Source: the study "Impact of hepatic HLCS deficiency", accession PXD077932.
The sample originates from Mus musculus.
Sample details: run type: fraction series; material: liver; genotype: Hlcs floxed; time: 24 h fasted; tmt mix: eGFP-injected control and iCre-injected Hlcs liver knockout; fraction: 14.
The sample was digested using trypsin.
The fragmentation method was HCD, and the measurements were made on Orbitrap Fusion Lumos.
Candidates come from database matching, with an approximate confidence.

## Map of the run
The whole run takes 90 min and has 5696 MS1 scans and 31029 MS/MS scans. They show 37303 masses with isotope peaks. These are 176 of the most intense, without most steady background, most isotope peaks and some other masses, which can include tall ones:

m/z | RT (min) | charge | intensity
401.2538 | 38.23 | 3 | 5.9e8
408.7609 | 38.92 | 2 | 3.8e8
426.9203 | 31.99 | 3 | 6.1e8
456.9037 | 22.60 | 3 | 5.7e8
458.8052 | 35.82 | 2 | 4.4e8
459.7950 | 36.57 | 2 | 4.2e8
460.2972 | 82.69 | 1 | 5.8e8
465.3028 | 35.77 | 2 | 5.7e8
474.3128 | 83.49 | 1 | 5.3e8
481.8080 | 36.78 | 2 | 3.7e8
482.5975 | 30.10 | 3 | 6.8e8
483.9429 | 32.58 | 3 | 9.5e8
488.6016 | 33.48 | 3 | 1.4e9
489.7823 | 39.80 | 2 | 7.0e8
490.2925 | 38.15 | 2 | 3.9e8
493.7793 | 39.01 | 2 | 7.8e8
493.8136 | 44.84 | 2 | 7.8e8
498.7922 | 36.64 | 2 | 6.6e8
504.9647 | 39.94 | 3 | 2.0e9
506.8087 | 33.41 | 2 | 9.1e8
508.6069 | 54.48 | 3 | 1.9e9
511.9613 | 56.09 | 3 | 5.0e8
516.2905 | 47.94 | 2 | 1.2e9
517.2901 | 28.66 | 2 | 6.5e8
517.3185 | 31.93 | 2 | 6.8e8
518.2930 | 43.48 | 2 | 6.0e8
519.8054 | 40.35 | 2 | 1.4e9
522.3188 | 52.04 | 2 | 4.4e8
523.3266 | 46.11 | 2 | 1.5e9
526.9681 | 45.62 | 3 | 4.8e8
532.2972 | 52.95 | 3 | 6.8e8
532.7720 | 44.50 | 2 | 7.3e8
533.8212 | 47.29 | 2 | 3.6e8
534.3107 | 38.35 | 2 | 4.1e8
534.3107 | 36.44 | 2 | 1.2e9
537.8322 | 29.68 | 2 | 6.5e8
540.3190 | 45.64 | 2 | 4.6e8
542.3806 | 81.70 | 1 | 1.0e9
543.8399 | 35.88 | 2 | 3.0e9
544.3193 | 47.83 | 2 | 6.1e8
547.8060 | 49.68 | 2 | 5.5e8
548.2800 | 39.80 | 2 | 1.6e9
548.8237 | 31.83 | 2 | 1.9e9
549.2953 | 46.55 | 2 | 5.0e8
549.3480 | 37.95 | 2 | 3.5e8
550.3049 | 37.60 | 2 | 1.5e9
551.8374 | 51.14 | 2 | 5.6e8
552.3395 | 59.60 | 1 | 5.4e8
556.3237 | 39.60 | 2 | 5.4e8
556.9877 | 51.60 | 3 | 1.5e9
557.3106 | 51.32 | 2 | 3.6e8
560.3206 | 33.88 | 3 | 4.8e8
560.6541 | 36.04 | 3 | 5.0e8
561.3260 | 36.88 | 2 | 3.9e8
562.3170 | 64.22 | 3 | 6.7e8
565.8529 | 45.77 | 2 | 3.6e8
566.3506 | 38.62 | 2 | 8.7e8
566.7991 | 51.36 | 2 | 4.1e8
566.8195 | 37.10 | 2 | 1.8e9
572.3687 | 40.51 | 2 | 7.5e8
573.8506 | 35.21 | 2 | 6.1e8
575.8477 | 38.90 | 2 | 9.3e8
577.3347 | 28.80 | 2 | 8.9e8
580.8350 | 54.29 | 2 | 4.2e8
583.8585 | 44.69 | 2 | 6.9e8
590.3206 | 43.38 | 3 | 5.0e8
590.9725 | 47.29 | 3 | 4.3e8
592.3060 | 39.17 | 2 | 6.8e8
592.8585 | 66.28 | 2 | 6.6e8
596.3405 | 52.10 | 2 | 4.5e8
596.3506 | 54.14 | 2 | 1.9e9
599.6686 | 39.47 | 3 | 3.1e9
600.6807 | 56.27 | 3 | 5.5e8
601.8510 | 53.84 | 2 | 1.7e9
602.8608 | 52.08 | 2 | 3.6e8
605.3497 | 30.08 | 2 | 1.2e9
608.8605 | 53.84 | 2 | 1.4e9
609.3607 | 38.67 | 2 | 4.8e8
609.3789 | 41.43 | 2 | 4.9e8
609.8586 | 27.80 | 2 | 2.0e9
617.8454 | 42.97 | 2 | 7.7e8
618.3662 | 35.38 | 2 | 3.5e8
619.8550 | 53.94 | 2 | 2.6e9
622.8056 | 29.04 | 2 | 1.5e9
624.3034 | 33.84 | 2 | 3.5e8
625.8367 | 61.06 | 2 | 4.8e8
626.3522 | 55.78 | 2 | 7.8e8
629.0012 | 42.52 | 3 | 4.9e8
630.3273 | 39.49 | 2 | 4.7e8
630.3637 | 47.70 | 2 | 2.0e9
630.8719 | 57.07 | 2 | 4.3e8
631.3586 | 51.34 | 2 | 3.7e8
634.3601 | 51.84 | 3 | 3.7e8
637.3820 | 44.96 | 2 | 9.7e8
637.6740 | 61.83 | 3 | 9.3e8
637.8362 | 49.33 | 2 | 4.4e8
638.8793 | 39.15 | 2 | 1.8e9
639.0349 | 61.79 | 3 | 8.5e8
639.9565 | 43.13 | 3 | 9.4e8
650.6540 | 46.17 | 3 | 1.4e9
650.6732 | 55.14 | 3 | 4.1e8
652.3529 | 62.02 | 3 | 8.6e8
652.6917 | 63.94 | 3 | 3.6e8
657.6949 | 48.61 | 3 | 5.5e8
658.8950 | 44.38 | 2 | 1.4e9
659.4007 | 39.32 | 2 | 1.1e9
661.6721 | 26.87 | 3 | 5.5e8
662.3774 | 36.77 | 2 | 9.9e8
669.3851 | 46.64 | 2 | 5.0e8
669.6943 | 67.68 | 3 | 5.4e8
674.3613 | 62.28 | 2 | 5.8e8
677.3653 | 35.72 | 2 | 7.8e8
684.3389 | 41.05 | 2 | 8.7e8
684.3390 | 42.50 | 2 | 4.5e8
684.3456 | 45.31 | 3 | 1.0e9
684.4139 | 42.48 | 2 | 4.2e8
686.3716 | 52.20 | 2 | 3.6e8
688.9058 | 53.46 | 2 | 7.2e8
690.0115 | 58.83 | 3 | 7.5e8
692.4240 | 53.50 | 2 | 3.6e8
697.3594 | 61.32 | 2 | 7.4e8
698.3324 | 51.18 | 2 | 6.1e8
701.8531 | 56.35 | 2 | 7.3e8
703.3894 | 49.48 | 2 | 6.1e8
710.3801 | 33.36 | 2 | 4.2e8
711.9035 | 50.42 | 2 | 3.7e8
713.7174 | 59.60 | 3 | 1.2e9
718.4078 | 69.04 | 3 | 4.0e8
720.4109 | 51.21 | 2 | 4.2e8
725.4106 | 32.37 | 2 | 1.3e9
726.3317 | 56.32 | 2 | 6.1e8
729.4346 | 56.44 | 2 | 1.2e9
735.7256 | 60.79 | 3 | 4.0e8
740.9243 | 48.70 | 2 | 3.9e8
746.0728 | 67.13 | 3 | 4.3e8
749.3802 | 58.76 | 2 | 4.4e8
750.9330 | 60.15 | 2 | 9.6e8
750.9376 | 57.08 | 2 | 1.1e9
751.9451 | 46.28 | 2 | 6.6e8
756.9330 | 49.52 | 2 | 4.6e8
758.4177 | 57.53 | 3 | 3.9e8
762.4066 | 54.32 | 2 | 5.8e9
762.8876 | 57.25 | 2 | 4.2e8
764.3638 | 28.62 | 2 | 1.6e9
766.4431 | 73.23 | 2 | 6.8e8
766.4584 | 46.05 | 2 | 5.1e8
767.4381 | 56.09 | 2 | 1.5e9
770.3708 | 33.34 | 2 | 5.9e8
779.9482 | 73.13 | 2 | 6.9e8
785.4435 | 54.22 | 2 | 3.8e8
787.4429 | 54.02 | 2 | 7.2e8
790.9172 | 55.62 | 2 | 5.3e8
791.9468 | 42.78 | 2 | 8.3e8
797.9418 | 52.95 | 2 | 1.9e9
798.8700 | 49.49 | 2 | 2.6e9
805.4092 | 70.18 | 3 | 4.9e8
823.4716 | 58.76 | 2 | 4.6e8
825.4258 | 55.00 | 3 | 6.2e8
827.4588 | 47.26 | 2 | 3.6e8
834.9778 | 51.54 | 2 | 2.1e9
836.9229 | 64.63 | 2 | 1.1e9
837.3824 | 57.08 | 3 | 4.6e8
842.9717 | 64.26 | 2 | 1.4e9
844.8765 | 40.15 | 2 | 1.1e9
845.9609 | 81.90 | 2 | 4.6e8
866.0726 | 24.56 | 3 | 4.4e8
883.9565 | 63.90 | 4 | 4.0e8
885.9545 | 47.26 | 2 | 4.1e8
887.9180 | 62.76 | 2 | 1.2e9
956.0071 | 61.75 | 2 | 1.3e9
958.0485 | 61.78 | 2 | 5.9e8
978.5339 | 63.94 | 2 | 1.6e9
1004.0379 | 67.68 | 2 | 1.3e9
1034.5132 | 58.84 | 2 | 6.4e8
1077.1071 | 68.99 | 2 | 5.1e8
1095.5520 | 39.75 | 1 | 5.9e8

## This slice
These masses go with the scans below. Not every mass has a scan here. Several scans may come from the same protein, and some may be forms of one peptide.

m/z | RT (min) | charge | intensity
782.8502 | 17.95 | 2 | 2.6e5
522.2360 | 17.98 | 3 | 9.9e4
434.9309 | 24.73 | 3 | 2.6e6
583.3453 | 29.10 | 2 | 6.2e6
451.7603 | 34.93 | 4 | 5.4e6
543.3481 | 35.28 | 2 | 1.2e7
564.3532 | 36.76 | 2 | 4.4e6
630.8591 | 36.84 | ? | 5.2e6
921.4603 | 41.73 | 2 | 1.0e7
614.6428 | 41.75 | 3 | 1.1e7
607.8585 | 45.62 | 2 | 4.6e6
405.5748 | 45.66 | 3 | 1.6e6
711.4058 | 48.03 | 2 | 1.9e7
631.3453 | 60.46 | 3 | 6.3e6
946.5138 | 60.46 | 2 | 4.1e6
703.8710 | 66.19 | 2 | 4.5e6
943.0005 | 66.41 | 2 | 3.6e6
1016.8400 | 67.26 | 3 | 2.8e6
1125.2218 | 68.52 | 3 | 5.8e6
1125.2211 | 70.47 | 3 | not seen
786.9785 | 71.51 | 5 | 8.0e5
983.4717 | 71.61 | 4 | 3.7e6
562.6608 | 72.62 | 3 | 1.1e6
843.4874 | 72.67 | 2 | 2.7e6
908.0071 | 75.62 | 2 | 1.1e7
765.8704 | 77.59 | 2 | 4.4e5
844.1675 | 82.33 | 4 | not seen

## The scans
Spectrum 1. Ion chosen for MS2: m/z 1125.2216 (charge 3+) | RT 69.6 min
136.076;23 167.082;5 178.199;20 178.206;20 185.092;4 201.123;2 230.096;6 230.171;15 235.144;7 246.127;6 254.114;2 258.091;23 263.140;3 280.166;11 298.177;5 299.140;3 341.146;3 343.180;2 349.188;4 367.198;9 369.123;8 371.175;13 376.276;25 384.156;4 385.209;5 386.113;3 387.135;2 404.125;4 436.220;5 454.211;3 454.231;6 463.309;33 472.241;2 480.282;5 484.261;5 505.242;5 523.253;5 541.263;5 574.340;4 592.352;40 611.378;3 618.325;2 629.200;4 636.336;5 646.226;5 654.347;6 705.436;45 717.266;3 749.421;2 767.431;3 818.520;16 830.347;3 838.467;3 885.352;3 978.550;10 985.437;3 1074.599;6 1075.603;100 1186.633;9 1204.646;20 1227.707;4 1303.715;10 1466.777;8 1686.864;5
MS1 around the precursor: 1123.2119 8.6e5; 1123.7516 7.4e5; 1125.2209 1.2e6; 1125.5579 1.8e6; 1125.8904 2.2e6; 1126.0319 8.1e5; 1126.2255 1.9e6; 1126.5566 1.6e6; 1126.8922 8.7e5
Best candidate: SSPSLSILAGGQC[+57.0215]NESVGYYVEPC[+57.0215]IIESK[+229.1629] (0.90)
Annotated peaks:
* 1075.603 = y7+
* 705.436 = y4+
* 592.352 = y3+
* 463.309 = y2+
* 376.276 = y1+
* 258.091 = internal PC[+57.0215]
* 136.076 = Imm-Y
* 1204.646 = y8+
* 818.520 = y5+
* 230.171 = whole tag
* 371.175 = internal PC[+57.0215]I
* 280.166 = internal PSL-H2O
* 1303.715 = y9+
* 978.550 = y6+
* 1186.633 = y8-H2O+
* 1466.777 = y10+
* 369.123 = internal EPC[+57.0215]-H2O
* 235.144 = internal YV-CO
* 230.096 = internal PC[+57.0215]-CO
* 654.347 = b7-H2O+
* 454.231 = b5-H2O+
* 385.209 = internal SPSL
* 541.263 = b6-H2O+
* 484.261 = internal PC[+57.0215]II
* 167.082 = internal SP-H2O
* 1686.864 = y12+
* 298.177 = internal PSL
* 574.340 = y3-H2O+
* 384.156 = internal GYY
* 185.092 = internal SP
* 404.125 = internal C[+57.0215]NE
* 611.378 = internal PSLSIL
* 263.140 = internal YV
* 341.146 = b4-H2O+
* 838.467 = b9-H2O+
* 386.113 = internal C[+57.0215]NE-H2O
* 767.431 = b8-H2O+
* 201.123 = internal SL
* 254.114 = b3-H2O+
* 387.135 = internal EPC[+57.0215]
* 472.241 = b5+

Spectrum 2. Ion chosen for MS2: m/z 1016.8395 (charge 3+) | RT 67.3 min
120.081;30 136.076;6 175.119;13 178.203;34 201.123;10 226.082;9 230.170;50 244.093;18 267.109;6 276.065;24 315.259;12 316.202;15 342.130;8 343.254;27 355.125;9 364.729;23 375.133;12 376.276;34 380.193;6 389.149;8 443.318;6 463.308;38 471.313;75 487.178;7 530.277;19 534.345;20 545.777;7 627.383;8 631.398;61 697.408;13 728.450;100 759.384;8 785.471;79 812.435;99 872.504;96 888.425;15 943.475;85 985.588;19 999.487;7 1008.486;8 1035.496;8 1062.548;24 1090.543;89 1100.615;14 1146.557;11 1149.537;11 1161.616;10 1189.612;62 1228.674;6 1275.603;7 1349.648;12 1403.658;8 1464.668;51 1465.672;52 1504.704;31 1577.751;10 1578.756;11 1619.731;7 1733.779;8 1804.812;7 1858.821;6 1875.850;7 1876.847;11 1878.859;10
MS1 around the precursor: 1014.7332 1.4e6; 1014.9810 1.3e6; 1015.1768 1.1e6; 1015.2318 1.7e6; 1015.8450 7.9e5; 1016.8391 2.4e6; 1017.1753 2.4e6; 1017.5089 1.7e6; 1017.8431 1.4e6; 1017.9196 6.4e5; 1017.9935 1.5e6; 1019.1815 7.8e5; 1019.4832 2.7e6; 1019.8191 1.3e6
Best candidate: [+229.1629]-IQPEDMFVC[+57.0215]DINEQDISGPPASK[+229.1629] (0.99)
Annotated peaks:
* 728.450 = y5+
* 812.435 = b5+
* 872.504 = y7+
* 1090.543 = b7+
* 943.475 = b6+
* 785.471 = y6+
* 471.313 = b2+
* 1189.612 = b8+
* 631.398 = y4+
* 1465.672 = b10+ isotope
* 1464.668 = b10+
* 230.170 = whole tag
* 463.308 = y2+
* 376.276 = y1+
* 120.081 = Imm-F
* 343.254 = b1+
* 1062.548 = a7+
* 276.065 = internal C[+57.0215]D
* 364.729 = y5++
* 534.345 = y3+
* 985.588 = y8+
* 244.093 = internal NE
* 316.202 = y4++
* 1100.615 = y9+
* 697.408 = b4+
* 375.133 = internal VC[+57.0215]D
* 1349.648 = b9+
* 315.259 = a1+
* 1578.756 = b11+ isotope
* 1161.616 = a8+
* 201.123 = internal IS
* 1577.751 = b11+
* 226.082 = internal NE-H2O
* 342.130 = internal PED
* 389.149 = internal C[+57.0215]DI
* 487.178 = internal NEQD
* 443.318 = a2+
* 1228.674 = y10+
Likely interfering peptide: [+229.1629]-ANDTQEFNLSAYFER/2 at m/z 1017.49, with y1+ 175.119, b3+ 530.277, b5+ 759.384, b6+ 888.425, y8+ 999.487, b7+ 1035.496, y9+ 1146.557, b8+ 1149.537, y10+ 1275.603, y11+ 1403.658, y12+ 1504.704, y13+ 1619.731, y14+ 1733.779

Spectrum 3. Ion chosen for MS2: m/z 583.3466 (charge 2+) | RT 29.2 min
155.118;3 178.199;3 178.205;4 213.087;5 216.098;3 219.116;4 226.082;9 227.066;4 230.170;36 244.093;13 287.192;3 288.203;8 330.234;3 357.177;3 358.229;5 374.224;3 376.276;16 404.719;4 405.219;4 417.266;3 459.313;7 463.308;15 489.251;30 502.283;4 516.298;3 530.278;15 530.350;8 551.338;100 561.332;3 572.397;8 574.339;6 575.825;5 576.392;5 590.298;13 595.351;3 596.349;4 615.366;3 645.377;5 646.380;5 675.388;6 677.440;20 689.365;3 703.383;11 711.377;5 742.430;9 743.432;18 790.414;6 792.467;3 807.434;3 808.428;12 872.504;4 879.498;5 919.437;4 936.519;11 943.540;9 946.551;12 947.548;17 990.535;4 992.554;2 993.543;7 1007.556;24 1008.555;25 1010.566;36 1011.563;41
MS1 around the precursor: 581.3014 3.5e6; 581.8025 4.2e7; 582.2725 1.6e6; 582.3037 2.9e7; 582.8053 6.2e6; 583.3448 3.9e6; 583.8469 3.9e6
Best candidate: [+229.1629]-GSDTISK[+229.1629] (0.99)
Annotated peaks:
* 230.170 = whole tag
* 489.251 = b3+
* 677.440 = y4+
* 376.276 = y1+
* 463.308 = y2+
* 590.298 = b4+
* 703.383 = b5+
* 675.388 = a5+
* 574.339 = prec-H2O++
* 790.414 = b6+
* 576.392 = y3+
* 879.498 = y6+
* 287.192 = b1+
* 374.224 = b2+
* 792.467 = y5+

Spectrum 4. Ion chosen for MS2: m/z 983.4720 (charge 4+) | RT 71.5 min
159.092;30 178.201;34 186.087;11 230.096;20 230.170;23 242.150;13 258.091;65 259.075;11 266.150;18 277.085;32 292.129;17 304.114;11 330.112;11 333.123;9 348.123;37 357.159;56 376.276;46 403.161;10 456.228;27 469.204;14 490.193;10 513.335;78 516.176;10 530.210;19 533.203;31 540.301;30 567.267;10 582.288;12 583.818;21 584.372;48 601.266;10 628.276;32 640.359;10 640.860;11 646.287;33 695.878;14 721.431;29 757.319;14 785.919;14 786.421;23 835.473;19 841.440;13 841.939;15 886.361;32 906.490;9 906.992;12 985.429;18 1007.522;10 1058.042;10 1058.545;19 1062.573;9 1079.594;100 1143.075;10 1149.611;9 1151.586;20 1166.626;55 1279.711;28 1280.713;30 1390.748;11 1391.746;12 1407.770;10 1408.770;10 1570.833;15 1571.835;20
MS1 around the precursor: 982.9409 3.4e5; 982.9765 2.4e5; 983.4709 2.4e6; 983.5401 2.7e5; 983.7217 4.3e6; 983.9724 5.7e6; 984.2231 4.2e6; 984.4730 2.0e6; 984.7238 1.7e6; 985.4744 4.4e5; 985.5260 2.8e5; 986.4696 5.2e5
Best candidate: GQM[+15.9949]EAIPC[+57.0215]VVGDEEVWTSDIQYQLSPFNHAHK[+229.1629] (0.99)
Annotated peaks:
* 1079.594 = y7+
* 513.335 = y2+
* 258.091 = internal PC[+57.0215]
* 357.159 = internal PC[+57.0215]V
* 1166.626 = y8+
* 584.372 = y3+
* 376.276 = y1+
* 348.123 = internal M[+15.9949]EA
* 646.287 = b6+
* 277.085 = internal M[+15.9949]E
* 628.276 = b6-H2O+
* 533.203 = b5+
* 540.301 = y7++
* 1280.713 = y9+ isotope
* 159.092 = Imm-W
* 721.431 = y4+
* 1279.711 = y9+
* 456.228 = internal PC[+57.0215]VV
* 230.170 = whole tag
* 786.421 = y11++ isotope
* 583.818 = y8++
* 230.096 = internal PC[+57.0215]-CO
* 1571.835 = y11+ isotope
* 1058.545 = y16++ isotope
* 835.473 = y5+
* 292.129 = internal QY
* 841.939 = y12-NH3++ isotope
* 1570.833 = y11+
* 469.204 = b5-CH4SO+
* 785.919 = y11++
* 695.878 = y10-NH3++
* 841.440 = y12-NH3++
* 242.150 = internal IQ
* 1391.746 = y10-NH3+ isotope
* 582.288 = b6-CH4SO+
* 906.992 = y13++ isotope
* 186.087 = b2+
* 330.112 = internal M[+15.9949]EA-H2O
* 1390.748 = y10-NH3+
* 304.114 = internal TSD
* 259.075 = internal M[+15.9949]E-H2O
* 640.860 = y9++ isotope
* 490.193 = internal WTSD
* 516.176 = b5-NH3+
* 640.359 = y9++
* 1007.522 = y15++
* 1058.042 = y16++
* 1408.770 = y10+ isotope
* 567.267 = internal PFNHA
* 1407.770 = y10+
* 1062.573 = y7-NH3+
* 906.490 = y13++
* 1149.611 = y8-NH3+
* 333.123 = b3+

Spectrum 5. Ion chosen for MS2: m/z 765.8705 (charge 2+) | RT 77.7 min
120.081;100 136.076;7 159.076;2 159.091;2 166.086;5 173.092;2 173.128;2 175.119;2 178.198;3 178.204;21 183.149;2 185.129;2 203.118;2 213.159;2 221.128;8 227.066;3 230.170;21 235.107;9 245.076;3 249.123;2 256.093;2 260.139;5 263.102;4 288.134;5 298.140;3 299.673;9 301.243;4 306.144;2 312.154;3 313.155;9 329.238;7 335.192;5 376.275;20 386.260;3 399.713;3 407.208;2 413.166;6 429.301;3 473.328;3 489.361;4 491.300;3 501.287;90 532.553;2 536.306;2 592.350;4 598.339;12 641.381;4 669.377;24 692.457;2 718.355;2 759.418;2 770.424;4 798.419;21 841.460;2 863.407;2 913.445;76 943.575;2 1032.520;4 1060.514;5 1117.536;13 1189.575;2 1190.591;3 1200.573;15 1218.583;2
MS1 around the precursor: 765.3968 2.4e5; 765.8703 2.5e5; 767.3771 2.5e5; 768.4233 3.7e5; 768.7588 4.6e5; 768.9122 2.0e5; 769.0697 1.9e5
Best candidate: [+229.1629]-VGDPAEDFGTFF (0.99)
Annotated peaks:
* 120.081 = Imm-F
* 501.287 = b3+
* 913.445 = b7+
* 669.377 = b5+
* 798.419 = b6+
* 230.170 = whole tag
* 1200.573 = b10-H2O+
* 1117.536 = b9+
* 598.339 = b4+
* 235.107 = internal DF-CO
* 313.155 = y2+
* 221.128 = internal TF-CO
* 329.238 = b1+
* 413.166 = internal DPAE
* 288.134 = internal FGT-H2O
* 1060.514 = b8+
* 166.086 = y1+
* 641.381 = a5+
* 1032.520 = a8+
* 770.424 = a6+
* 263.102 = internal DF
* 301.243 = a1+
* 386.260 = b2+
* 245.076 = internal ED
* 1190.591 = a10+
* 227.066 = internal ED-H2O
* 298.140 = internal PAE
* 1218.583 = b10+
* 159.076 = internal GT
* 306.144 = internal FGT
* 249.123 = internal TF

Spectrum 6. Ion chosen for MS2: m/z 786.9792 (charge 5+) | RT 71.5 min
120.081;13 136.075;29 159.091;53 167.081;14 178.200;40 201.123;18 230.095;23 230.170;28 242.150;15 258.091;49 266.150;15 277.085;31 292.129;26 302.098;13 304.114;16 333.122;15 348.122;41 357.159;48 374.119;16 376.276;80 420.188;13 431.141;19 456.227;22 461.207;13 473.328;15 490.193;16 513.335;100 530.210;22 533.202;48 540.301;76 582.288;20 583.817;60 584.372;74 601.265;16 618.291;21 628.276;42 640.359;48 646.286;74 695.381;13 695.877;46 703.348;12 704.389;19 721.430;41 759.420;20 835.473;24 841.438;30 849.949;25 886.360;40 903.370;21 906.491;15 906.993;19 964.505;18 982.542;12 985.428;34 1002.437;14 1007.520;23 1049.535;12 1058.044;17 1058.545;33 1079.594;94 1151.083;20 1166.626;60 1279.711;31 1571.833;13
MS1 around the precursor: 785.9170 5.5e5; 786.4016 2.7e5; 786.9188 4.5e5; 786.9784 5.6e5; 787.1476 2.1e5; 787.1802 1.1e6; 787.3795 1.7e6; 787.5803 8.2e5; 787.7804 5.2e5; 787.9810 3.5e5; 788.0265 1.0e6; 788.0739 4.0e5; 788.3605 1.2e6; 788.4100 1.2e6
Same neutral mass as scan 4, in a different charge state and at about the same time. Shared peaks include scan 4's y7++, y8+, y8++, y9+, y9++, y13++, y15++ and y16++.
Best candidate: GQM[+15.9949]EAIPC[+57.0215]VVGDEEVWTSDIQYQLSPFNHAHK[+229.1629] (0.99)
Annotated peaks:
* 513.335 = y2+
* 1079.594 = y7+
* 376.276 = y1+
* 540.301 = y7++
* 584.372 = y3+
* 646.286 = b6+
* 583.817 = y8++
* 1166.626 = y8+
* 159.091 = Imm-W
* 258.091 = internal PC[+57.0215]
* 357.159 = internal PC[+57.0215]V
* 640.359 = y9++
* 533.202 = b5+
* 695.877 = y10-NH3++
* 628.276 = b6-H2O+
* 721.430 = y4+
* 348.122 = internal M[+15.9949]EA
* 1058.545 = y16++ isotope
* 1279.711 = y9+
* 277.085 = internal M[+15.9949]E
* 841.438 = y12-NH3++
* 136.075 = Imm-Y
* 230.170 = whole tag
* 292.129 = internal QY
* 849.949 = y12++
* 835.473 = y5+
* 1007.520 = y15++
* 230.095 = internal PC[+57.0215]-CO
* 456.227 = internal PC[+57.0215]VV
* 903.370 = b8+
* 618.291 = a6+
* 582.288 = b6-CH4SO+
* 1151.083 = y17++
* 431.141 = internal GDEE
* 906.993 = y13++ isotope
* 704.389 = y10++
* 201.123 = internal LS
* 1058.044 = y16++
* 304.114 = internal TSD
* 374.119 = internal DEE
* 490.193 = internal WTSD
* 906.491 = y13++
* 333.122 = b3+
* 242.150 = internal IQ
* 1002.437 = b9+
* 461.207 = internal M[+15.9949]EAI
* 120.081 = Imm-F
* 302.098 = internal GDE
* 695.381 = y10-H2O++
* 420.188 = internal QYQ
* 1049.535 = y16-NH3++
* 982.542 = y6+

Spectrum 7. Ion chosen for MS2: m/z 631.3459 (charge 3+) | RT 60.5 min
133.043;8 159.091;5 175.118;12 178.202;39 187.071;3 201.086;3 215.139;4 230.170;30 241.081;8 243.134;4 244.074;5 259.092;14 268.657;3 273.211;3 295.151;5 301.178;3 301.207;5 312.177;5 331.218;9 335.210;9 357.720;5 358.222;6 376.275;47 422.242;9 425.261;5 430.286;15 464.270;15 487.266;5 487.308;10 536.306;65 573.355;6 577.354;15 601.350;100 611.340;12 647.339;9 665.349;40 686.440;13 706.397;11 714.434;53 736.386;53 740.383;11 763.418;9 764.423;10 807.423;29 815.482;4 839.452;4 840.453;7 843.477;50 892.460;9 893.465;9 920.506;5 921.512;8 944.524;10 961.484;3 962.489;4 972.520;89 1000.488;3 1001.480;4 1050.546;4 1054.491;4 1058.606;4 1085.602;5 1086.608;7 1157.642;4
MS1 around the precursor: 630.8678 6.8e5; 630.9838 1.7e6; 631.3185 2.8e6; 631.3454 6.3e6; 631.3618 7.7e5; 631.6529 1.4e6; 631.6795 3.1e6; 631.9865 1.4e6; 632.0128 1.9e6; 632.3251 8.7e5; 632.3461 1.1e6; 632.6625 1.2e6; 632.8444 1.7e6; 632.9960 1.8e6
Best candidate: [+229.1629]-TVGNIEELAAEC[+57.0215]K[+229.1629] (0.99)
Annotated peaks:
* 601.350 = b4+
* 972.520 = b7+
* 536.306 = y2+
* 736.386 = y4+
* 714.434 = b5+
* 843.477 = b6+
* 376.275 = y1+
* 665.349 = y3+
* 230.170 = whole tag
* 807.423 = y5+
* 430.286 = b2+
* 259.092 = internal EE
* 686.440 = a5+
* 944.524 = a7+
* 487.308 = b3+
* 647.339 = y3-H2O+
* 331.218 = b1+
* 241.081 = internal EE-H2O
* 133.043 = Imm-C(cam)
* 573.355 = a4+
* 920.506 = y6+
* 1085.602 = b8+
* 243.134 = internal IE
* 215.139 = internal IE-CO
* 815.482 = a6+
* 201.086 = internal AE
* 268.657 = y2++
Likely interfering peptide: [+229.1629]-AYLEGEC[+57.0215]VEWLHR/3 at m/z 630.98, with y1+ 175.118, y2+ 312.177, y3+ 425.261, b2+ 464.270, b3+ 577.354, y4+ 611.340, b4+ 706.397, y5+ 740.383, b5+ 763.418, y6+ 839.452, b6+ 892.460

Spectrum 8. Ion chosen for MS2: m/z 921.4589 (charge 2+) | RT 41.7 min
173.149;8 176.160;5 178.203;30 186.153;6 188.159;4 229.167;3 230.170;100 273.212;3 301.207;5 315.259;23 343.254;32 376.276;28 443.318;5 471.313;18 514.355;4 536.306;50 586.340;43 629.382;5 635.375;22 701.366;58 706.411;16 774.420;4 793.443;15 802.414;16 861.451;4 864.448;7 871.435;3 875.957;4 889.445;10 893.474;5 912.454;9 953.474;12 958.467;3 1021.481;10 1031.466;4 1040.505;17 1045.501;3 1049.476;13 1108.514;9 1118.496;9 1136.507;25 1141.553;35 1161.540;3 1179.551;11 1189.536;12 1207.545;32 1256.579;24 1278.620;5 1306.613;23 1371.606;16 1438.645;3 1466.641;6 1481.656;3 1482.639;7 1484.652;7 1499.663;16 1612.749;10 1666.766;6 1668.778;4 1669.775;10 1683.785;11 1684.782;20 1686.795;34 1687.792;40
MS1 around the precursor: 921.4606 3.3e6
Best candidate: [+229.1629]-LQDDTSC[+57.0215]SAVC[+57.0215]K[+229.1629] (0.99)
Annotated peaks:
* 230.170 = whole tag
* 701.366 = b4+
* 536.306 = y2+
* 586.340 = b3+
* 1141.553 = y8+
* 343.254 = b1+
* 1207.545 = b9+
* 376.276 = y1+
* 1136.507 = b8+
* 1256.579 = y9+
* 315.259 = a1+
* 1306.613 = b10+
* 635.375 = y3+
* 471.313 = b2+
* 1040.505 = y7+
* 706.411 = y4+
* 802.414 = b5+
* 1371.606 = y10+
* 1499.663 = y11+
* 793.443 = y5+
* 1049.476 = b7+
* 953.474 = y6+
* 1189.536 = b9-H2O+
* 1179.551 = a9+
* 1021.481 = a7+
* 889.445 = b6+
* 1118.496 = b8-H2O+
* 1108.514 = a8+
* 912.454 = prec-H2O++
* 1482.639 = y11-NH3+
* 1466.641 = b11+
* 443.318 = a2+
* 1278.620 = a10+
* 861.451 = a6+
* 774.420 = a5+
* 1031.466 = b7-H2O+
* 871.435 = b6-H2O+
* 1438.645 = a11+
* 1481.656 = y11-H2O+

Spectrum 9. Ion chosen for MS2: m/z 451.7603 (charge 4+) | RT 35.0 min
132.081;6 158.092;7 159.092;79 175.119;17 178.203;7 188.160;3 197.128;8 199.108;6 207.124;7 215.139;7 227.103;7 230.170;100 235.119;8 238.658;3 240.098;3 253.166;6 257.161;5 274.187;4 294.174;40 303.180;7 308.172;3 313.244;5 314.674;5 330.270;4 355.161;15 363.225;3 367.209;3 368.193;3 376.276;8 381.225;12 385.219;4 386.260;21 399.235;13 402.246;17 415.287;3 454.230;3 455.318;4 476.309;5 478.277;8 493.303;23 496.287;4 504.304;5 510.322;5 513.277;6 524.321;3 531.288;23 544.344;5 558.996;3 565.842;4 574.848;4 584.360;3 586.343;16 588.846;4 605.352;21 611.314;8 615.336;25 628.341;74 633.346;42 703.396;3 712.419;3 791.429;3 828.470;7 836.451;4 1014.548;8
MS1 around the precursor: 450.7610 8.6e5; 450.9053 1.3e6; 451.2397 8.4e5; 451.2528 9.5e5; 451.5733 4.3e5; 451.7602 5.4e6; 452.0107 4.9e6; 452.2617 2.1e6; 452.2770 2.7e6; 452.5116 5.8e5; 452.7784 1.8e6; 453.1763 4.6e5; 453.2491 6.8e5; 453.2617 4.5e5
Best candidate: ELRPHWK[+229.1629]PEQVR (0.99)
Annotated peaks:
* 230.170 = whole tag
* 159.092 = Imm-W
* 628.341 = y5+
* 633.346 = b5+
* 615.336 = b5-H2O+
* 531.288 = y4+
* 493.303 = y6++
* 605.352 = a5+
* 175.119 = y1+
* 402.246 = y3+
* 586.343 = y7++
* 355.161 = internal PEQ
* 399.235 = b3+
* 381.225 = b3-H2O+
* 611.314 = y5-NH3+
* 235.119 = internal PH
* 478.277 = b4-H2O+
* 215.139 = a2+
* 227.103 = internal PE
* 207.124 = internal PH-CO
* 158.092 = y1-NH3+
* 199.108 = internal PE-CO
* 513.277 = y4-H2O+
* 544.344 = internal WK[+229.1629]
* 314.674 = y5++
* 257.161 = y2-NH3+
* 504.304 = internal LRPH
* 496.287 = b4+
* 385.219 = y3-NH3+
* 588.846 = b7++
* 455.318 = internal K[+229.1629]P
* 274.187 = y2+
* 454.230 = internal PEQV
* 558.996 = y11+++
* 308.172 = b5-H2O++
* 712.419 = internal K[+229.1629]PEQ
* 703.396 = y9++
* 584.360 = internal K[+229.1629]PE

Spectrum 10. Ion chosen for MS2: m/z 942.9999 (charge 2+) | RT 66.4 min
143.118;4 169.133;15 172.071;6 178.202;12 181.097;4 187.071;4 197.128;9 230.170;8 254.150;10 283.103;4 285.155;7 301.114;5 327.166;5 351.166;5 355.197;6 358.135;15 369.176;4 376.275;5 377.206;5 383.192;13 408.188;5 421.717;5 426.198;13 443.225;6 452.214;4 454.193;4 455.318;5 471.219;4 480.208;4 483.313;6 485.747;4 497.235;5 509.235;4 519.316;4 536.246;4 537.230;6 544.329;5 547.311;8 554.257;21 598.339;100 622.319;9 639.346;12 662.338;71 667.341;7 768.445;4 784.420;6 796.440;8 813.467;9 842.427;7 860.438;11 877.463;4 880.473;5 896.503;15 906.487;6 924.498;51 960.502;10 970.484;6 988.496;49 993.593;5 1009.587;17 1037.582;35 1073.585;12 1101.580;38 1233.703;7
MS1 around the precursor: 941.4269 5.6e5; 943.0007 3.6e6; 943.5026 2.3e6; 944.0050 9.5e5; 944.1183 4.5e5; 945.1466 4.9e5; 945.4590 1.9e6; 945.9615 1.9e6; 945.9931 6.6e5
Best candidate: [+229.1629]-M[+15.9949]GLDPTQLPVGENGIV (0.90)
Annotated peaks:
* 598.339 = b4-CH4SO+
* 662.338 = b4+
* 924.498 = b7-CH4SO+
* 988.496 = b7+
* 1101.580 = b8+
* 1037.582 = b8-CH4SO+
* 554.257 = internal PVGENG
* 358.135 = internal GENG
* 383.192 = internal GLDP
* 1073.585 = a8+
* 860.438 = b6+
* 254.150 = internal PVG
* 960.502 = a7+
* 230.170 = whole tag
* 796.440 = b6-CH4SO+
* 547.311 = b3+
* 285.155 = internal NGI
* 1233.703 = b10-CH4SO+
* 842.427 = b6-H2O+
* 970.484 = b7-H2O+
* 483.313 = b3-CH4SO+
* 784.420 = y8+
* 497.235 = internal PVGEN
* 301.114 = internal GEN
* 880.473 = y9-NH3+
* 327.166 = internal PTQ
* 377.206 = b1+
* 283.103 = internal GEN-H2O
* 519.316 = a3+

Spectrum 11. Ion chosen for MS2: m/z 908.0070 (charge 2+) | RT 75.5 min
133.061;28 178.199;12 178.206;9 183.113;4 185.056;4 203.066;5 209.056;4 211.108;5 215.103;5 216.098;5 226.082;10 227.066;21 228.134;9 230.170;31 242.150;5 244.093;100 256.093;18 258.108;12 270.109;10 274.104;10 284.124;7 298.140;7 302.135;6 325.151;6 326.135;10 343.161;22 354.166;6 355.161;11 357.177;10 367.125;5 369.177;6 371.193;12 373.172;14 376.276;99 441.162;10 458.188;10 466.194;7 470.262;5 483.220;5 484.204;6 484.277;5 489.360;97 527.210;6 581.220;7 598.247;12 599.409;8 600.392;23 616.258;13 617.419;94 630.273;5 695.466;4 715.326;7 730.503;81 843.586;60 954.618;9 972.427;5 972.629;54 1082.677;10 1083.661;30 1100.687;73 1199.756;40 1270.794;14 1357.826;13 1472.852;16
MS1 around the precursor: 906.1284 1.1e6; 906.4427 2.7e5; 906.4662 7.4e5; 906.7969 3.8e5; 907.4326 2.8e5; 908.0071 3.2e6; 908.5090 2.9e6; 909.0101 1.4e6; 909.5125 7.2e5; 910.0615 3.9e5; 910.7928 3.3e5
Best candidate: no confident match

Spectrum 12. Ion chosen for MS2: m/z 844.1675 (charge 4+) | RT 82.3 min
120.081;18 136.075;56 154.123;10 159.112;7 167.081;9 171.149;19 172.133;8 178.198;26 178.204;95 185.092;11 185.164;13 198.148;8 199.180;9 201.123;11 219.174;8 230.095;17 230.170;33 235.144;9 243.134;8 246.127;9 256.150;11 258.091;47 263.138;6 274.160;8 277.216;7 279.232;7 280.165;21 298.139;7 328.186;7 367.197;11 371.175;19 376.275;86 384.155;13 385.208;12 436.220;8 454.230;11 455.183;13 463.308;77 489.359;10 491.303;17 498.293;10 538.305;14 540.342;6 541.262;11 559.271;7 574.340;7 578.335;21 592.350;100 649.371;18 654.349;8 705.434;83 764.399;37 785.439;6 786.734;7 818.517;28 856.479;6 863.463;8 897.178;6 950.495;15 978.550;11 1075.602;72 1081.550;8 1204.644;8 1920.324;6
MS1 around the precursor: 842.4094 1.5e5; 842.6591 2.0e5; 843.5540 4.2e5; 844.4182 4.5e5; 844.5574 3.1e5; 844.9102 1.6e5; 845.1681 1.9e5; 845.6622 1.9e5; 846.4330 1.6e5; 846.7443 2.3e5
Same neutral mass as scan 1, in a different charge state, but 13 min later. Recurring here: scan 1's y1+, y2+, y3+, y4+, y5+, y6+, y7+ and y8+.
Best candidate: SSPSLSILAGGQC[+57.0215]NESVGYYVEPC[+57.0215]IIESK[+229.1629] (0.90)
Annotated peaks:
* 592.350 = y3+
* 376.275 = y1+
* 705.434 = y4+
* 463.308 = y2+
* 1075.602 = y7+
* 136.075 = Imm-Y
* 258.091 = internal PC[+57.0215]
* 230.170 = whole tag
* 818.517 = y5+
* 371.175 = internal PC[+57.0215]I
* 230.095 = internal PC[+57.0215]-CO
* 538.305 = y7++
* 384.155 = internal GYY
* 385.208 = internal SPSL
* 454.230 = b5-H2O+
* 201.123 = internal SL
* 185.092 = internal SP
* 541.262 = b6-H2O+
* 978.550 = y6+
* 498.293 = internal PSLSI
* 235.144 = internal YV-CO
* 167.081 = internal SP-H2O
* 243.134 = internal IE
* 1081.550 = b12-NH3+
* 1204.644 = y8+
* 654.349 = b7-H2O+
* 559.271 = b6+
* 574.340 = y3-H2O+
* 785.439 = b8+
* 856.479 = b9+
* 263.138 = internal YV

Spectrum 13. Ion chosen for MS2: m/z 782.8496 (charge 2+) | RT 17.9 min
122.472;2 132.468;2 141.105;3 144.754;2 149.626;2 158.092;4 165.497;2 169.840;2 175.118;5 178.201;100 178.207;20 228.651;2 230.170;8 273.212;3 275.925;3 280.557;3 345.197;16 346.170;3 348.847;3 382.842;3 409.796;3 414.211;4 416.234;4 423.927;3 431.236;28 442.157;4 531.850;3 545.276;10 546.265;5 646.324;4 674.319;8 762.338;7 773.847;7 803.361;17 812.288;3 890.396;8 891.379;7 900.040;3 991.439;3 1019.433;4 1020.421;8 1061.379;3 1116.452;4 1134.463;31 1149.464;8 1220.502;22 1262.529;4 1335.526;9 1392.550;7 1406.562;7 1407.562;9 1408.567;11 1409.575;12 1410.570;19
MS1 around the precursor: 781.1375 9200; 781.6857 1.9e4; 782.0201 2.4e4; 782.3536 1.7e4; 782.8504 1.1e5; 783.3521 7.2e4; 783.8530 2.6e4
Best candidate: [+229.1629]-DAEEESEDQAGR (0.99)
Annotated peaks:
* 1134.463 = b8+
* 431.236 = y4+
* 1220.502 = y11+
* 803.361 = b5+
* 345.197 = b1+
* 545.276 = b3+
* 1020.421 = y9+
* 1149.464 = y10+
* 230.170 = whole tag
* 674.319 = b4+
* 890.396 = b6+
* 762.338 = y7+
* 891.379 = y8+
* 773.847 = prec-H2O++
* 175.118 = y1+
* 546.265 = y5+
* 1262.529 = b9+
* 1019.433 = b7+
* 1116.452 = b8-H2O+
* 414.211 = y4-NH3+
* 158.092 = y1-NH3+
* 416.234 = b2+
* 646.324 = a4+
* 991.439 = a7+

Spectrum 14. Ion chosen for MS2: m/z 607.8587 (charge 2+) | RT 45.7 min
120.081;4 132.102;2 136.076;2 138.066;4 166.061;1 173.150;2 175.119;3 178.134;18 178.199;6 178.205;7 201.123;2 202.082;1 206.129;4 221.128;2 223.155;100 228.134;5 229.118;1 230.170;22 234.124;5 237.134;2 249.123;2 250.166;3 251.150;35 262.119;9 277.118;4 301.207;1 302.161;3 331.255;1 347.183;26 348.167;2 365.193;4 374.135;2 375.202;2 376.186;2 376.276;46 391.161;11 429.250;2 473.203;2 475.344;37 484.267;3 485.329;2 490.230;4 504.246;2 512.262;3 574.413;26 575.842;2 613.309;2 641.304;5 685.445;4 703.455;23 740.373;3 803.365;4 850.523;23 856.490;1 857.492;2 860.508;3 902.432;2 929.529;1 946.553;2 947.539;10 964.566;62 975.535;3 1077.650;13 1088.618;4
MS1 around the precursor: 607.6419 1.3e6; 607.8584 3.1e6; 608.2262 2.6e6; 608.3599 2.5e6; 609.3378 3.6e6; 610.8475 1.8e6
Best candidate: HINFEVVK[+229.1629] (0.99)
Annotated peaks:
* 223.155 = a2+
* 964.566 = y6+
* 376.276 = y1+
* 475.344 = y2+
* 251.150 = b2+
* 574.413 = y3+
* 347.183 = b3-H2O+
* 850.523 = y5+
* 703.455 = y4+
* 230.170 = whole tag
* 1077.650 = y7+
* 391.161 = internal NFE
* 947.539 = y6-NH3+
* 262.119 = internal NF
* 234.124 = internal NF-CO
* 641.304 = b5+
* 228.134 = internal IN
* 120.081 = Imm-F
* 685.445 = y4-H2O+
* 277.118 = internal FE
* 490.230 = internal NFEV
* 365.193 = b3+
* 512.262 = b4+
* 484.267 = a4+
* 740.373 = b6+
* 504.246 = internal INFE
* 946.553 = y6-H2O+
* 348.167 = b3-NH3+
* 375.202 = internal INF
* 249.123 = internal FE-CO
* 613.309 = a5+
* 201.123 = internal EV-CO
* 376.186 = internal FEV
* 229.118 = internal EV

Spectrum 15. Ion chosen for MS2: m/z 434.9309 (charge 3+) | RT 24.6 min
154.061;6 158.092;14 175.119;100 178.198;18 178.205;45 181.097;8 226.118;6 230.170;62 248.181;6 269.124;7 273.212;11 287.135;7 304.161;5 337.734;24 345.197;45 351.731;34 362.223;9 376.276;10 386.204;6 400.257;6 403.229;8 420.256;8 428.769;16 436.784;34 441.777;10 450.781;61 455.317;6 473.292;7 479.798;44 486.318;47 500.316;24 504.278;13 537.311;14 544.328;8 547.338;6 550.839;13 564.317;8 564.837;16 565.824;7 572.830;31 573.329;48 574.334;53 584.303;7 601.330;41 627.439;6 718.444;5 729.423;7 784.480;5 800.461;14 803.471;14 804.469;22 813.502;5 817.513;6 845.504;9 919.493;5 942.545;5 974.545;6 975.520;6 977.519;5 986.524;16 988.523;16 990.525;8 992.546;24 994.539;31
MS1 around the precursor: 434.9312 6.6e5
Best candidate: [+229.1629]-DK[+229.1629]PTVER (0.99)
Annotated peaks:
* 175.119 = y1+
* 230.170 = whole tag
* 450.781 = b4++
* 345.197 = b1+
* 479.798 = y6++
* 601.330 = y5+
* 351.731 = b2++
* 500.316 = b5++
* 564.837 = b6++
* 158.092 = y1-NH3+
* 504.278 = y4+
* 441.777 = b4-H2O++
* 403.229 = y3+
* 287.135 = y2-NH3+
* 584.303 = y5-NH3+
* 400.257 = b3++
* 386.204 = y3-NH3+
* 304.161 = y2+

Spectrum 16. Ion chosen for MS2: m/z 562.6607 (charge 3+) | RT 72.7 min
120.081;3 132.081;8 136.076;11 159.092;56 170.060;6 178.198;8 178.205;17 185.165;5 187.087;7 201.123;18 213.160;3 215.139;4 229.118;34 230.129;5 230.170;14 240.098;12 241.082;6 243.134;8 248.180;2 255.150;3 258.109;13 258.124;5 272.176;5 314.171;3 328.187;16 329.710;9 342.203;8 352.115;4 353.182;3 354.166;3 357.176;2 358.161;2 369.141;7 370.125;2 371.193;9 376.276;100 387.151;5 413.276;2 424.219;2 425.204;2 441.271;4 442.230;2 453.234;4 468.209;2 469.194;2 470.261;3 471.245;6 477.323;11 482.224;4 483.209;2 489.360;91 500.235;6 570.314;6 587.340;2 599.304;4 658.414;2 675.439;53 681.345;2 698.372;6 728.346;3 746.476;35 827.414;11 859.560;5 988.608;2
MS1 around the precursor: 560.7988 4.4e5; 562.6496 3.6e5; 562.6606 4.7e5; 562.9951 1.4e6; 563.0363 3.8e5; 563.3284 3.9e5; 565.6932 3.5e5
Best candidate: VEVLEQELAWLK[+229.1629] (0.99)
Annotated peaks:
* 376.276 = y1+
* 489.360 = y2+
* 159.092 = Imm-W
* 675.439 = y3+
* 746.476 = y4+
* 229.118 = b2+
* 201.123 = a2+
* 328.187 = b3+
* 230.170 = whole tag
* 258.109 = internal EQ
* 240.098 = internal EQ-H2O
* 827.414 = b7+
* 329.710 = y3-NH3++
* 371.193 = internal LEQ
* 342.203 = internal EVL
* 243.134 = internal LE
* 369.141 = internal EQE-H2O
* 570.314 = b5+
* 698.372 = b6+
* 500.235 = internal LEQE
* 471.245 = internal EVLE
* 258.124 = internal AW
* 859.560 = y5+
* 230.129 = internal AW-CO
* 387.151 = internal EQE
* 185.165 = internal VL-CO
* 441.271 = b4+
* 215.139 = internal LE-CO
* 213.160 = internal VL
* 353.182 = internal LEQ-H2O
* 314.171 = internal ELA
* 470.261 = internal VLEQ
* 413.276 = a4+
* 988.608 = y6+
* 658.414 = y3-NH3+
* 681.345 = b6-NH3+
* 442.230 = internal QELA

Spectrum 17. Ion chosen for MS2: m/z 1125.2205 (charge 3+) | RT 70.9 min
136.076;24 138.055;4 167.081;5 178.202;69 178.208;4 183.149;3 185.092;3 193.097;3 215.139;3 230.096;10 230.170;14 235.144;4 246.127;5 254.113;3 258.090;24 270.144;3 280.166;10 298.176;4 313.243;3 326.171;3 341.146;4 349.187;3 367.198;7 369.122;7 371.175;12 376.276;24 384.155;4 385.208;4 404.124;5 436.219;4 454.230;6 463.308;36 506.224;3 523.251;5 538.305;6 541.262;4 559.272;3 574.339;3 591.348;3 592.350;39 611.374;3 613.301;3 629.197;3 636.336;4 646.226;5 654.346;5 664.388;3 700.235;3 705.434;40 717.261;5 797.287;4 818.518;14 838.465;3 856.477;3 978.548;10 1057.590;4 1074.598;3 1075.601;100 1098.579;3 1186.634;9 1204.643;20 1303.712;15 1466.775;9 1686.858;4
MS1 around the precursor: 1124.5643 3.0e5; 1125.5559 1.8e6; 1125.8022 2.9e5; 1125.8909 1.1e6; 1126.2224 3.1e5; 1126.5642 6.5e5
Same neutral mass as scan 12, at another charge, but 11 min earlier. Recurring here: scan 12's y2+, y3+, y4+, y5+, y6+, y7+, y7++ and y8+.
Best candidate: SSPSLSILAGGQC[+57.0215]NESVGYYVEPC[+57.0215]IIESK[+229.1629] (0.98)
Annotated peaks:
* 1075.601 = y7+
* 705.434 = y4+
* 592.350 = y3+
* 463.308 = y2+
* 258.090 = internal PC[+57.0215]
* 376.276 = y1+
* 136.076 = Imm-Y
* 1204.643 = y8+
* 1303.712 = y9+
* 230.170 = whole tag
* 818.518 = y5+
* 371.175 = internal PC[+57.0215]I
* 978.548 = y6+
* 280.166 = internal PSL-H2O
* 230.096 = internal PC[+57.0215]-CO
* 1186.634 = y8-H2O+
* 1466.775 = y10+
* 538.305 = y7++
* 454.230 = b5-H2O+
* 167.081 = internal SP-H2O
* 654.346 = b7-H2O+
* 404.124 = internal C[+57.0215]NE
* 298.176 = internal PSL
* 1686.858 = y12+
* 385.208 = internal SPSL
* 1057.590 = y7-H2O+
* 541.262 = b6-H2O+
* 384.155 = internal GYY
* 341.146 = b4-H2O+
* 559.272 = b6+
* 574.339 = y3-H2O+
* 856.477 = b9+
* 326.171 = internal VEP
* 185.092 = internal SP
* 838.465 = b9-H2O+
* 1098.579 = b12+
* 613.301 = internal PC[+57.0215]IIE
* 611.374 = internal PSLSIL
* 254.113 = b3-H2O+

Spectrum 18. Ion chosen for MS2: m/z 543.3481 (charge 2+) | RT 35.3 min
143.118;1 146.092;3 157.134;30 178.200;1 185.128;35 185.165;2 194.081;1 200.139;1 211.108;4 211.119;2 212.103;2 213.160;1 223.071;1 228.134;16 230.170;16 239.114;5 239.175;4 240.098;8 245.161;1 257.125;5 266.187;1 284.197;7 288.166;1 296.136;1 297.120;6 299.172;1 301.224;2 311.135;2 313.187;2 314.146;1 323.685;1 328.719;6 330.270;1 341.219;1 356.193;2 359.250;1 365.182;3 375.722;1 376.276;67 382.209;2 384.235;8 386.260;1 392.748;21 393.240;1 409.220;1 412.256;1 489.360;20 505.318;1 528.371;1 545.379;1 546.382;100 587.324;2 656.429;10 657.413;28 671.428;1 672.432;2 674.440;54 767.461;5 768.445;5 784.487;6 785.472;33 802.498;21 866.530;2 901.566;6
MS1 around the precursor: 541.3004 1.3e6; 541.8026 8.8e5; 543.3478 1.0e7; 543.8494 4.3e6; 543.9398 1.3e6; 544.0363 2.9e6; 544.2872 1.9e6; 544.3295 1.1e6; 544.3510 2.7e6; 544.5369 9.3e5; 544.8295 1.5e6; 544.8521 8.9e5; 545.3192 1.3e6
Best candidate: ALVQQGLK[+229.1629] (0.99)
Annotated peaks:
* 546.382 = y3+
* 376.276 = y1+
* 674.440 = y4+
* 185.128 = b2+
* 785.472 = y5-NH3+
* 157.134 = a2+
* 657.413 = y4-NH3+
* 802.498 = y5+
* 489.360 = y2+
* 230.170 = whole tag
* 228.134 = internal VQ
* 656.429 = y4-H2O+
* 284.197 = b3+
* 901.566 = y6+
* 257.125 = internal QQ
* 185.165 = internal LV-CO
* 356.193 = internal VQQ
* 412.256 = b4+
* 341.219 = internal LVQ
* 359.250 = y1-NH3+
* 528.371 = y3-H2O+
* 299.172 = internal QGL
* 213.160 = internal LV
* 200.139 = internal VQ-CO
* 266.187 = b3-H2O+
* 314.146 = internal QQG
* 393.240 = y5-NH3++

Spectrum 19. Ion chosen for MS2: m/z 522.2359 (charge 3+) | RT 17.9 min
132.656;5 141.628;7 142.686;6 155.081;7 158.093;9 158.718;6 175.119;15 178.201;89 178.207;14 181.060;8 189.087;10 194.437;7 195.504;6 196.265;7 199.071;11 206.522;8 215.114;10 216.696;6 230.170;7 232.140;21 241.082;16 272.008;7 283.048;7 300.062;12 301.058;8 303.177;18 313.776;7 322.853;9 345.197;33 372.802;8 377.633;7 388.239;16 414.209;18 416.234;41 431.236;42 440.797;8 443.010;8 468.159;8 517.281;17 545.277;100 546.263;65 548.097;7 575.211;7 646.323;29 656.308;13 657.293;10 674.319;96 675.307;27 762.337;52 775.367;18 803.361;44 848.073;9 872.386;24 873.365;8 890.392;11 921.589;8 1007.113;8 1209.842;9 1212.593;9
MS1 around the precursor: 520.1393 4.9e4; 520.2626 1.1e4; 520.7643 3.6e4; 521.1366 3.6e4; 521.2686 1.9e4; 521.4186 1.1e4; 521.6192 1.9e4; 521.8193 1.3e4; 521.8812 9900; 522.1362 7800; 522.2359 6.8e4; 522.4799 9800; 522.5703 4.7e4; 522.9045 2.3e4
Same neutral mass as scan 13, at another charge and at about the same time. Recurring here: scan 13's b3+, b4+, b5+, b6+, y1+, y4+, y5+ and y7+.
Best candidate: [+229.1629]-DAEEESEDQAGR (0.99)
Annotated peaks:
* 545.277 = b3+
* 674.319 = b4+
* 546.263 = y5+
* 762.337 = y7+
* 803.361 = b5+
* 431.236 = y4+
* 416.234 = b2+
* 345.197 = b1+
* 646.323 = a4+
* 675.307 = y6+
* 872.386 = b6-H2O+
* 232.140 = y2+
* 303.177 = y3+
* 775.367 = a5+
* 414.209 = y4-NH3+
* 517.281 = a3+
* 388.239 = a2+
* 175.119 = y1+
* 656.308 = b4-H2O+
* 890.392 = b6+
* 657.293 = y6-H2O+
* 215.114 = y2-NH3+
* 158.093 = y1-NH3+
* 873.365 = y8-H2O+
* 230.170 = whole tag

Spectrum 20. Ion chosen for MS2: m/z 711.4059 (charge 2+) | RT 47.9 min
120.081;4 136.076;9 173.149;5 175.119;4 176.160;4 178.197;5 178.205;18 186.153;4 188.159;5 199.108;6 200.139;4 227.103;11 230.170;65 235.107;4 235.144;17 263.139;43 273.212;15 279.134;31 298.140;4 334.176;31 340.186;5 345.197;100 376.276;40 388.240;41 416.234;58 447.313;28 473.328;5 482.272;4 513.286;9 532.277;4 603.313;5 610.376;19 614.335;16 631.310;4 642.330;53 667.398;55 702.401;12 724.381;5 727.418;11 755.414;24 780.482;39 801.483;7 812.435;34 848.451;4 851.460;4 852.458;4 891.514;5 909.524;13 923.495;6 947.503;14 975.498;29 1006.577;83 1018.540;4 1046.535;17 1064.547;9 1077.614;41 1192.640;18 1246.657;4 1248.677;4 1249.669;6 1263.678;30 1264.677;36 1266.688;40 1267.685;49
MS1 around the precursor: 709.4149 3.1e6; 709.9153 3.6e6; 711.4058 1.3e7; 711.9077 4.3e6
Best candidate: [+229.1629]-DAPELGYAK[+229.1629] (0.99)
Annotated peaks:
* 345.197 = b1+
* 1006.577 = y7+
* 230.170 = whole tag
* 416.234 = b2+
* 667.398 = y4+
* 642.330 = b4+
* 1077.614 = y8+
* 388.240 = a2+
* 376.276 = y1+
* 780.482 = y5+
* 812.435 = b6+
* 334.176 = internal LGY
* 975.498 = b7+
* 447.313 = y2+
* 755.414 = b5+
* 610.376 = y3+
* 1046.535 = b8+
* 614.335 = a4+
* 947.503 = a7+
* 909.524 = y6+
* 702.401 = prec-H2O++
* 227.103 = internal PE
* 727.418 = a5+
* 136.076 = Imm-Y
* 513.286 = b3+
* 199.108 = internal PE-CO
* 340.186 = internal PEL
* 891.514 = y6-H2O+
* 235.107 = internal YA
* 631.310 = internal PELGYA
* 1018.540 = a8+
* 298.140 = internal APE

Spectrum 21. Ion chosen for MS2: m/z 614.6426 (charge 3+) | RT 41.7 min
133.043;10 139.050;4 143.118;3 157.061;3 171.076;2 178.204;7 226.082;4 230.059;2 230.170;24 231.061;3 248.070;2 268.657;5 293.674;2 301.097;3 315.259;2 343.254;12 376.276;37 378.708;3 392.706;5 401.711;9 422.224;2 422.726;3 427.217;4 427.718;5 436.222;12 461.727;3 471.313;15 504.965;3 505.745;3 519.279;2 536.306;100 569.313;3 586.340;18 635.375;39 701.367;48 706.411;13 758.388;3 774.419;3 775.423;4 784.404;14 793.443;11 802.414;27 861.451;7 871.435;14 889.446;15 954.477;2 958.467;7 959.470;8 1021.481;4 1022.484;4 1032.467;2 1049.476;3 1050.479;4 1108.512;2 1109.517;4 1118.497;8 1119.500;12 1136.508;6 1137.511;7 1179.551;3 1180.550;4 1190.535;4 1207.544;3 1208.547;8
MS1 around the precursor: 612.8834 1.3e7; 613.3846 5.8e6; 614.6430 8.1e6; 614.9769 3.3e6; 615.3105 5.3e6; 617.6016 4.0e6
Same neutral mass as scan 8, in a different charge state and at about the same time. The peaks in common include that scan's b7+, b8+, b9+, y1+, y2+, y3+, y4+ and y5+.
Best candidate: [+229.1629]-LQDDTSC[+57.0215]SAVC[+57.0215]K[+229.1629] (0.99)
Annotated peaks:
* 536.306 = y2+
* 701.367 = b4+
* 635.375 = y3+
* 376.276 = y1+
* 802.414 = b5+
* 230.170 = whole tag
* 586.340 = b3+
* 889.446 = b6+
* 471.313 = b2+
* 784.404 = b5-H2O+
* 871.435 = b6-H2O+
* 706.411 = y4+
* 343.254 = b1+
* 793.443 = y5+
* 133.043 = Imm-C(cam)
* 1118.497 = b8-H2O+
* 1137.511 = b8+ isotope
* 861.451 = a6+
* 1136.508 = b8+
* 268.657 = y2++
* 1180.550 = a9+ isotope
* 1022.484 = a7+ isotope
* 1021.481 = a7+
* 569.313 = b3-NH3+
* 231.061 = internal DD
* 1207.544 = b9+
* 1179.551 = a9+
* 1049.476 = b7+
* 774.419 = a5+
* 315.259 = a1+
* 519.279 = y2-NH3+
* 248.070 = internal SC[+57.0215]
* 1108.512 = a8+
* 230.059 = internal SC[+57.0215]-H2O

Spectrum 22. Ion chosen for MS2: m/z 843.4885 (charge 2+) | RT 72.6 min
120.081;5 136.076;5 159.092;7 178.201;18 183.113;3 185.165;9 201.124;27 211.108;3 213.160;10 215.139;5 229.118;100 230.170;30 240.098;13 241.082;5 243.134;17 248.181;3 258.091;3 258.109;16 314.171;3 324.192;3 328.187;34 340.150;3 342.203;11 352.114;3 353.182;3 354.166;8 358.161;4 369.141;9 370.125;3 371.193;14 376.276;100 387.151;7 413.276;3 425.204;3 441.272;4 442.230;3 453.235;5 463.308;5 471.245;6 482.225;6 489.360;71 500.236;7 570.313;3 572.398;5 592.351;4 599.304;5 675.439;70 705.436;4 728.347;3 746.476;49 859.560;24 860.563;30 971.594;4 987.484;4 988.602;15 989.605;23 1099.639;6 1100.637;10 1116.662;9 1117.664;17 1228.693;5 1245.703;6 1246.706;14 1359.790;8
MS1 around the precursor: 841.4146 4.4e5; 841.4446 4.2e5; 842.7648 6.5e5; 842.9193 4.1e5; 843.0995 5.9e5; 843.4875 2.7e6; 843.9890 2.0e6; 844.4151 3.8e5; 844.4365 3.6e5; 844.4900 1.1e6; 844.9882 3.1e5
The same neutral mass as scan 16, at another charge and at about the same time. The peaks in common include scan 16's b4+, b5+, y1+, y2+, y3+, y4+, y5+ and y6+.
Best candidate: VEVLEQELAWLK[+229.1629] (0.99)
Annotated peaks:
* 229.118 = b2+
* 376.276 = y1+
* 489.360 = y2+
* 675.439 = y3+
* 746.476 = y4+
* 328.187 = b3+
* 230.170 = whole tag
* 201.124 = a2+
* 859.560 = y5+
* 243.134 = internal LE
* 258.109 = internal EQ
* 988.602 = y6+
* 371.193 = internal LEQ
* 240.098 = internal EQ-H2O
* 342.203 = internal EVL
* 213.160 = internal VL
* 1116.662 = y7+
* 185.165 = internal VL-CO
* 369.141 = internal EQE-H2O
* 159.092 = Imm-W
* 500.236 = internal LEQE
* 387.151 = internal EQE
* 1245.703 = y8+
* 1099.639 = y7-NH3+
* 471.245 = internal EVLE
* 215.139 = internal LE-CO
* 441.272 = b4+
* 353.182 = internal LEQ-H2O
* 413.276 = a4+
* 442.230 = internal QELA
* 570.313 = b5+
* 324.192 = internal EVL-H2O
* 211.108 = b2-H2O+
* 314.171 = internal ELA

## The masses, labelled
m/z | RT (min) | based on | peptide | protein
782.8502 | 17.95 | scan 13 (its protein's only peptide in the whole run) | [+229.1629]-DAEEESEDQAGR | Dhx38 (rests on one peptide)
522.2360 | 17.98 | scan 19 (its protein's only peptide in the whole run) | [+229.1629]-DAEEESEDQAGR | Dhx38 (rests on one peptide)
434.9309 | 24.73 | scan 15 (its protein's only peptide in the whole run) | [+229.1629]-DK[+229.1629]PTVER | Cyth1 (rests on one peptide)
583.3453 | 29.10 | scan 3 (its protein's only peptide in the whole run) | [+229.1629]-GSDTISK[+229.1629] | Esam (rests on one peptide)
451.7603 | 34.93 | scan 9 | ELRPHWK[+229.1629]PEQVR | Etnk2
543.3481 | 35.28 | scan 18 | ALVQQGLK[+229.1629] | Dhrs11
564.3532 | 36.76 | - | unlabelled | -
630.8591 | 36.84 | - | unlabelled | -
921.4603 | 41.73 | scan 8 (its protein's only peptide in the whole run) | [+229.1629]-LQDDTSC[+57.0215]SAVC[+57.0215]K[+229.1629] | Tspan31 (rests on one peptide)
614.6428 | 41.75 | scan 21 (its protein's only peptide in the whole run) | [+229.1629]-LQDDTSC[+57.0215]SAVC[+57.0215]K[+229.1629] | Tspan31 (rests on one peptide)
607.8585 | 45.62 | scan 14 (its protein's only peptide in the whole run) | HINFEVVK[+229.1629] | Pelo (rests on one peptide)
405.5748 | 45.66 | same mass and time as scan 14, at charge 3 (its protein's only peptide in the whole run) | HINFEVVK[+229.1629] | Pelo (rests on one peptide)
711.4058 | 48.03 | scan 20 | [+229.1629]-DAPELGYAK[+229.1629] | Nploc4
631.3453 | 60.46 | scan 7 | [+229.1629]-TVGNIEELAAEC[+57.0215]K[+229.1629] | Dhrs11
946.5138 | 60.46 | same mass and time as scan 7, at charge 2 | [+229.1629]-TVGNIEELAAEC[+57.0215]K[+229.1629] | Dhrs11
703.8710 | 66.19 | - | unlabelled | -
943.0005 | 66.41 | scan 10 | [+229.1629]-M[+15.9949]GLDPTQLPVGENGIV | Apip
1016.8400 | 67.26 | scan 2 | [+229.1629]-IQPEDMFVC[+57.0215]DINEQDISGPPASK[+229.1629] | Apip
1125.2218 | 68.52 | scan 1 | SSPSLSILAGGQC[+57.0215]NESVGYYVEPC[+57.0215]IIESK[+229.1629] | Aldh4a1
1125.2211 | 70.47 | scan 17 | SSPSLSILAGGQC[+57.0215]NESVGYYVEPC[+57.0215]IIESK[+229.1629] | Aldh4a1
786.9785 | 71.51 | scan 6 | GQM[+15.9949]EAIPC[+57.0215]VVGDEEVWTSDIQYQLSPFNHAHK[+229.1629] | Aldh4a1
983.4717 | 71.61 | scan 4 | GQM[+15.9949]EAIPC[+57.0215]VVGDEEVWTSDIQYQLSPFNHAHK[+229.1629] | Aldh4a1
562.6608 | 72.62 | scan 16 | VEVLEQELAWLK[+229.1629] | Etnk2
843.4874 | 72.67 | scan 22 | VEVLEQELAWLK[+229.1629] | Etnk2
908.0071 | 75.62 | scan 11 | unlabelled | -
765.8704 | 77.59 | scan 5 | [+229.1629]-VGDPAEDFGTFF | Aldh4a1
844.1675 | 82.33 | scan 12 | SSPSLSILAGGQC[+57.0215]NESVGYYVEPC[+57.0215]IIESK[+229.1629] | Aldh4a1

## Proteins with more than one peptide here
- Scans 1, 4, 5, 6, 12 and 17: 3 peptides of Delta-1-pyrroline-5-carboxylate dehydrogenase, mitochondrial (Aldh4a1, Q8CHT0). These scans cover residues 58-89, 376-387 and 408-436 of its 562 residues.
- Scans 2 and 10: 2 peptides of Methylthioribulose-1-phosphate dehydratase (Apip, Q9WVQ5). These scans cover residues 67-89 and 226-241 of its 241 residues.
- Scans 7 and 18: 2 peptides of Dehydrogenase/reductase SDR family member 11 (Dhrs11, Q3U0B3). These scans cover residues 30-37 and 44-56 of its 260 residues.
- Scans 9, 16 and 22: 2 peptides of Ethanolamine kinase 2 (Etnk2, A7MCT6). These scans cover residues 72-83 and 221-232 of its 385 residues.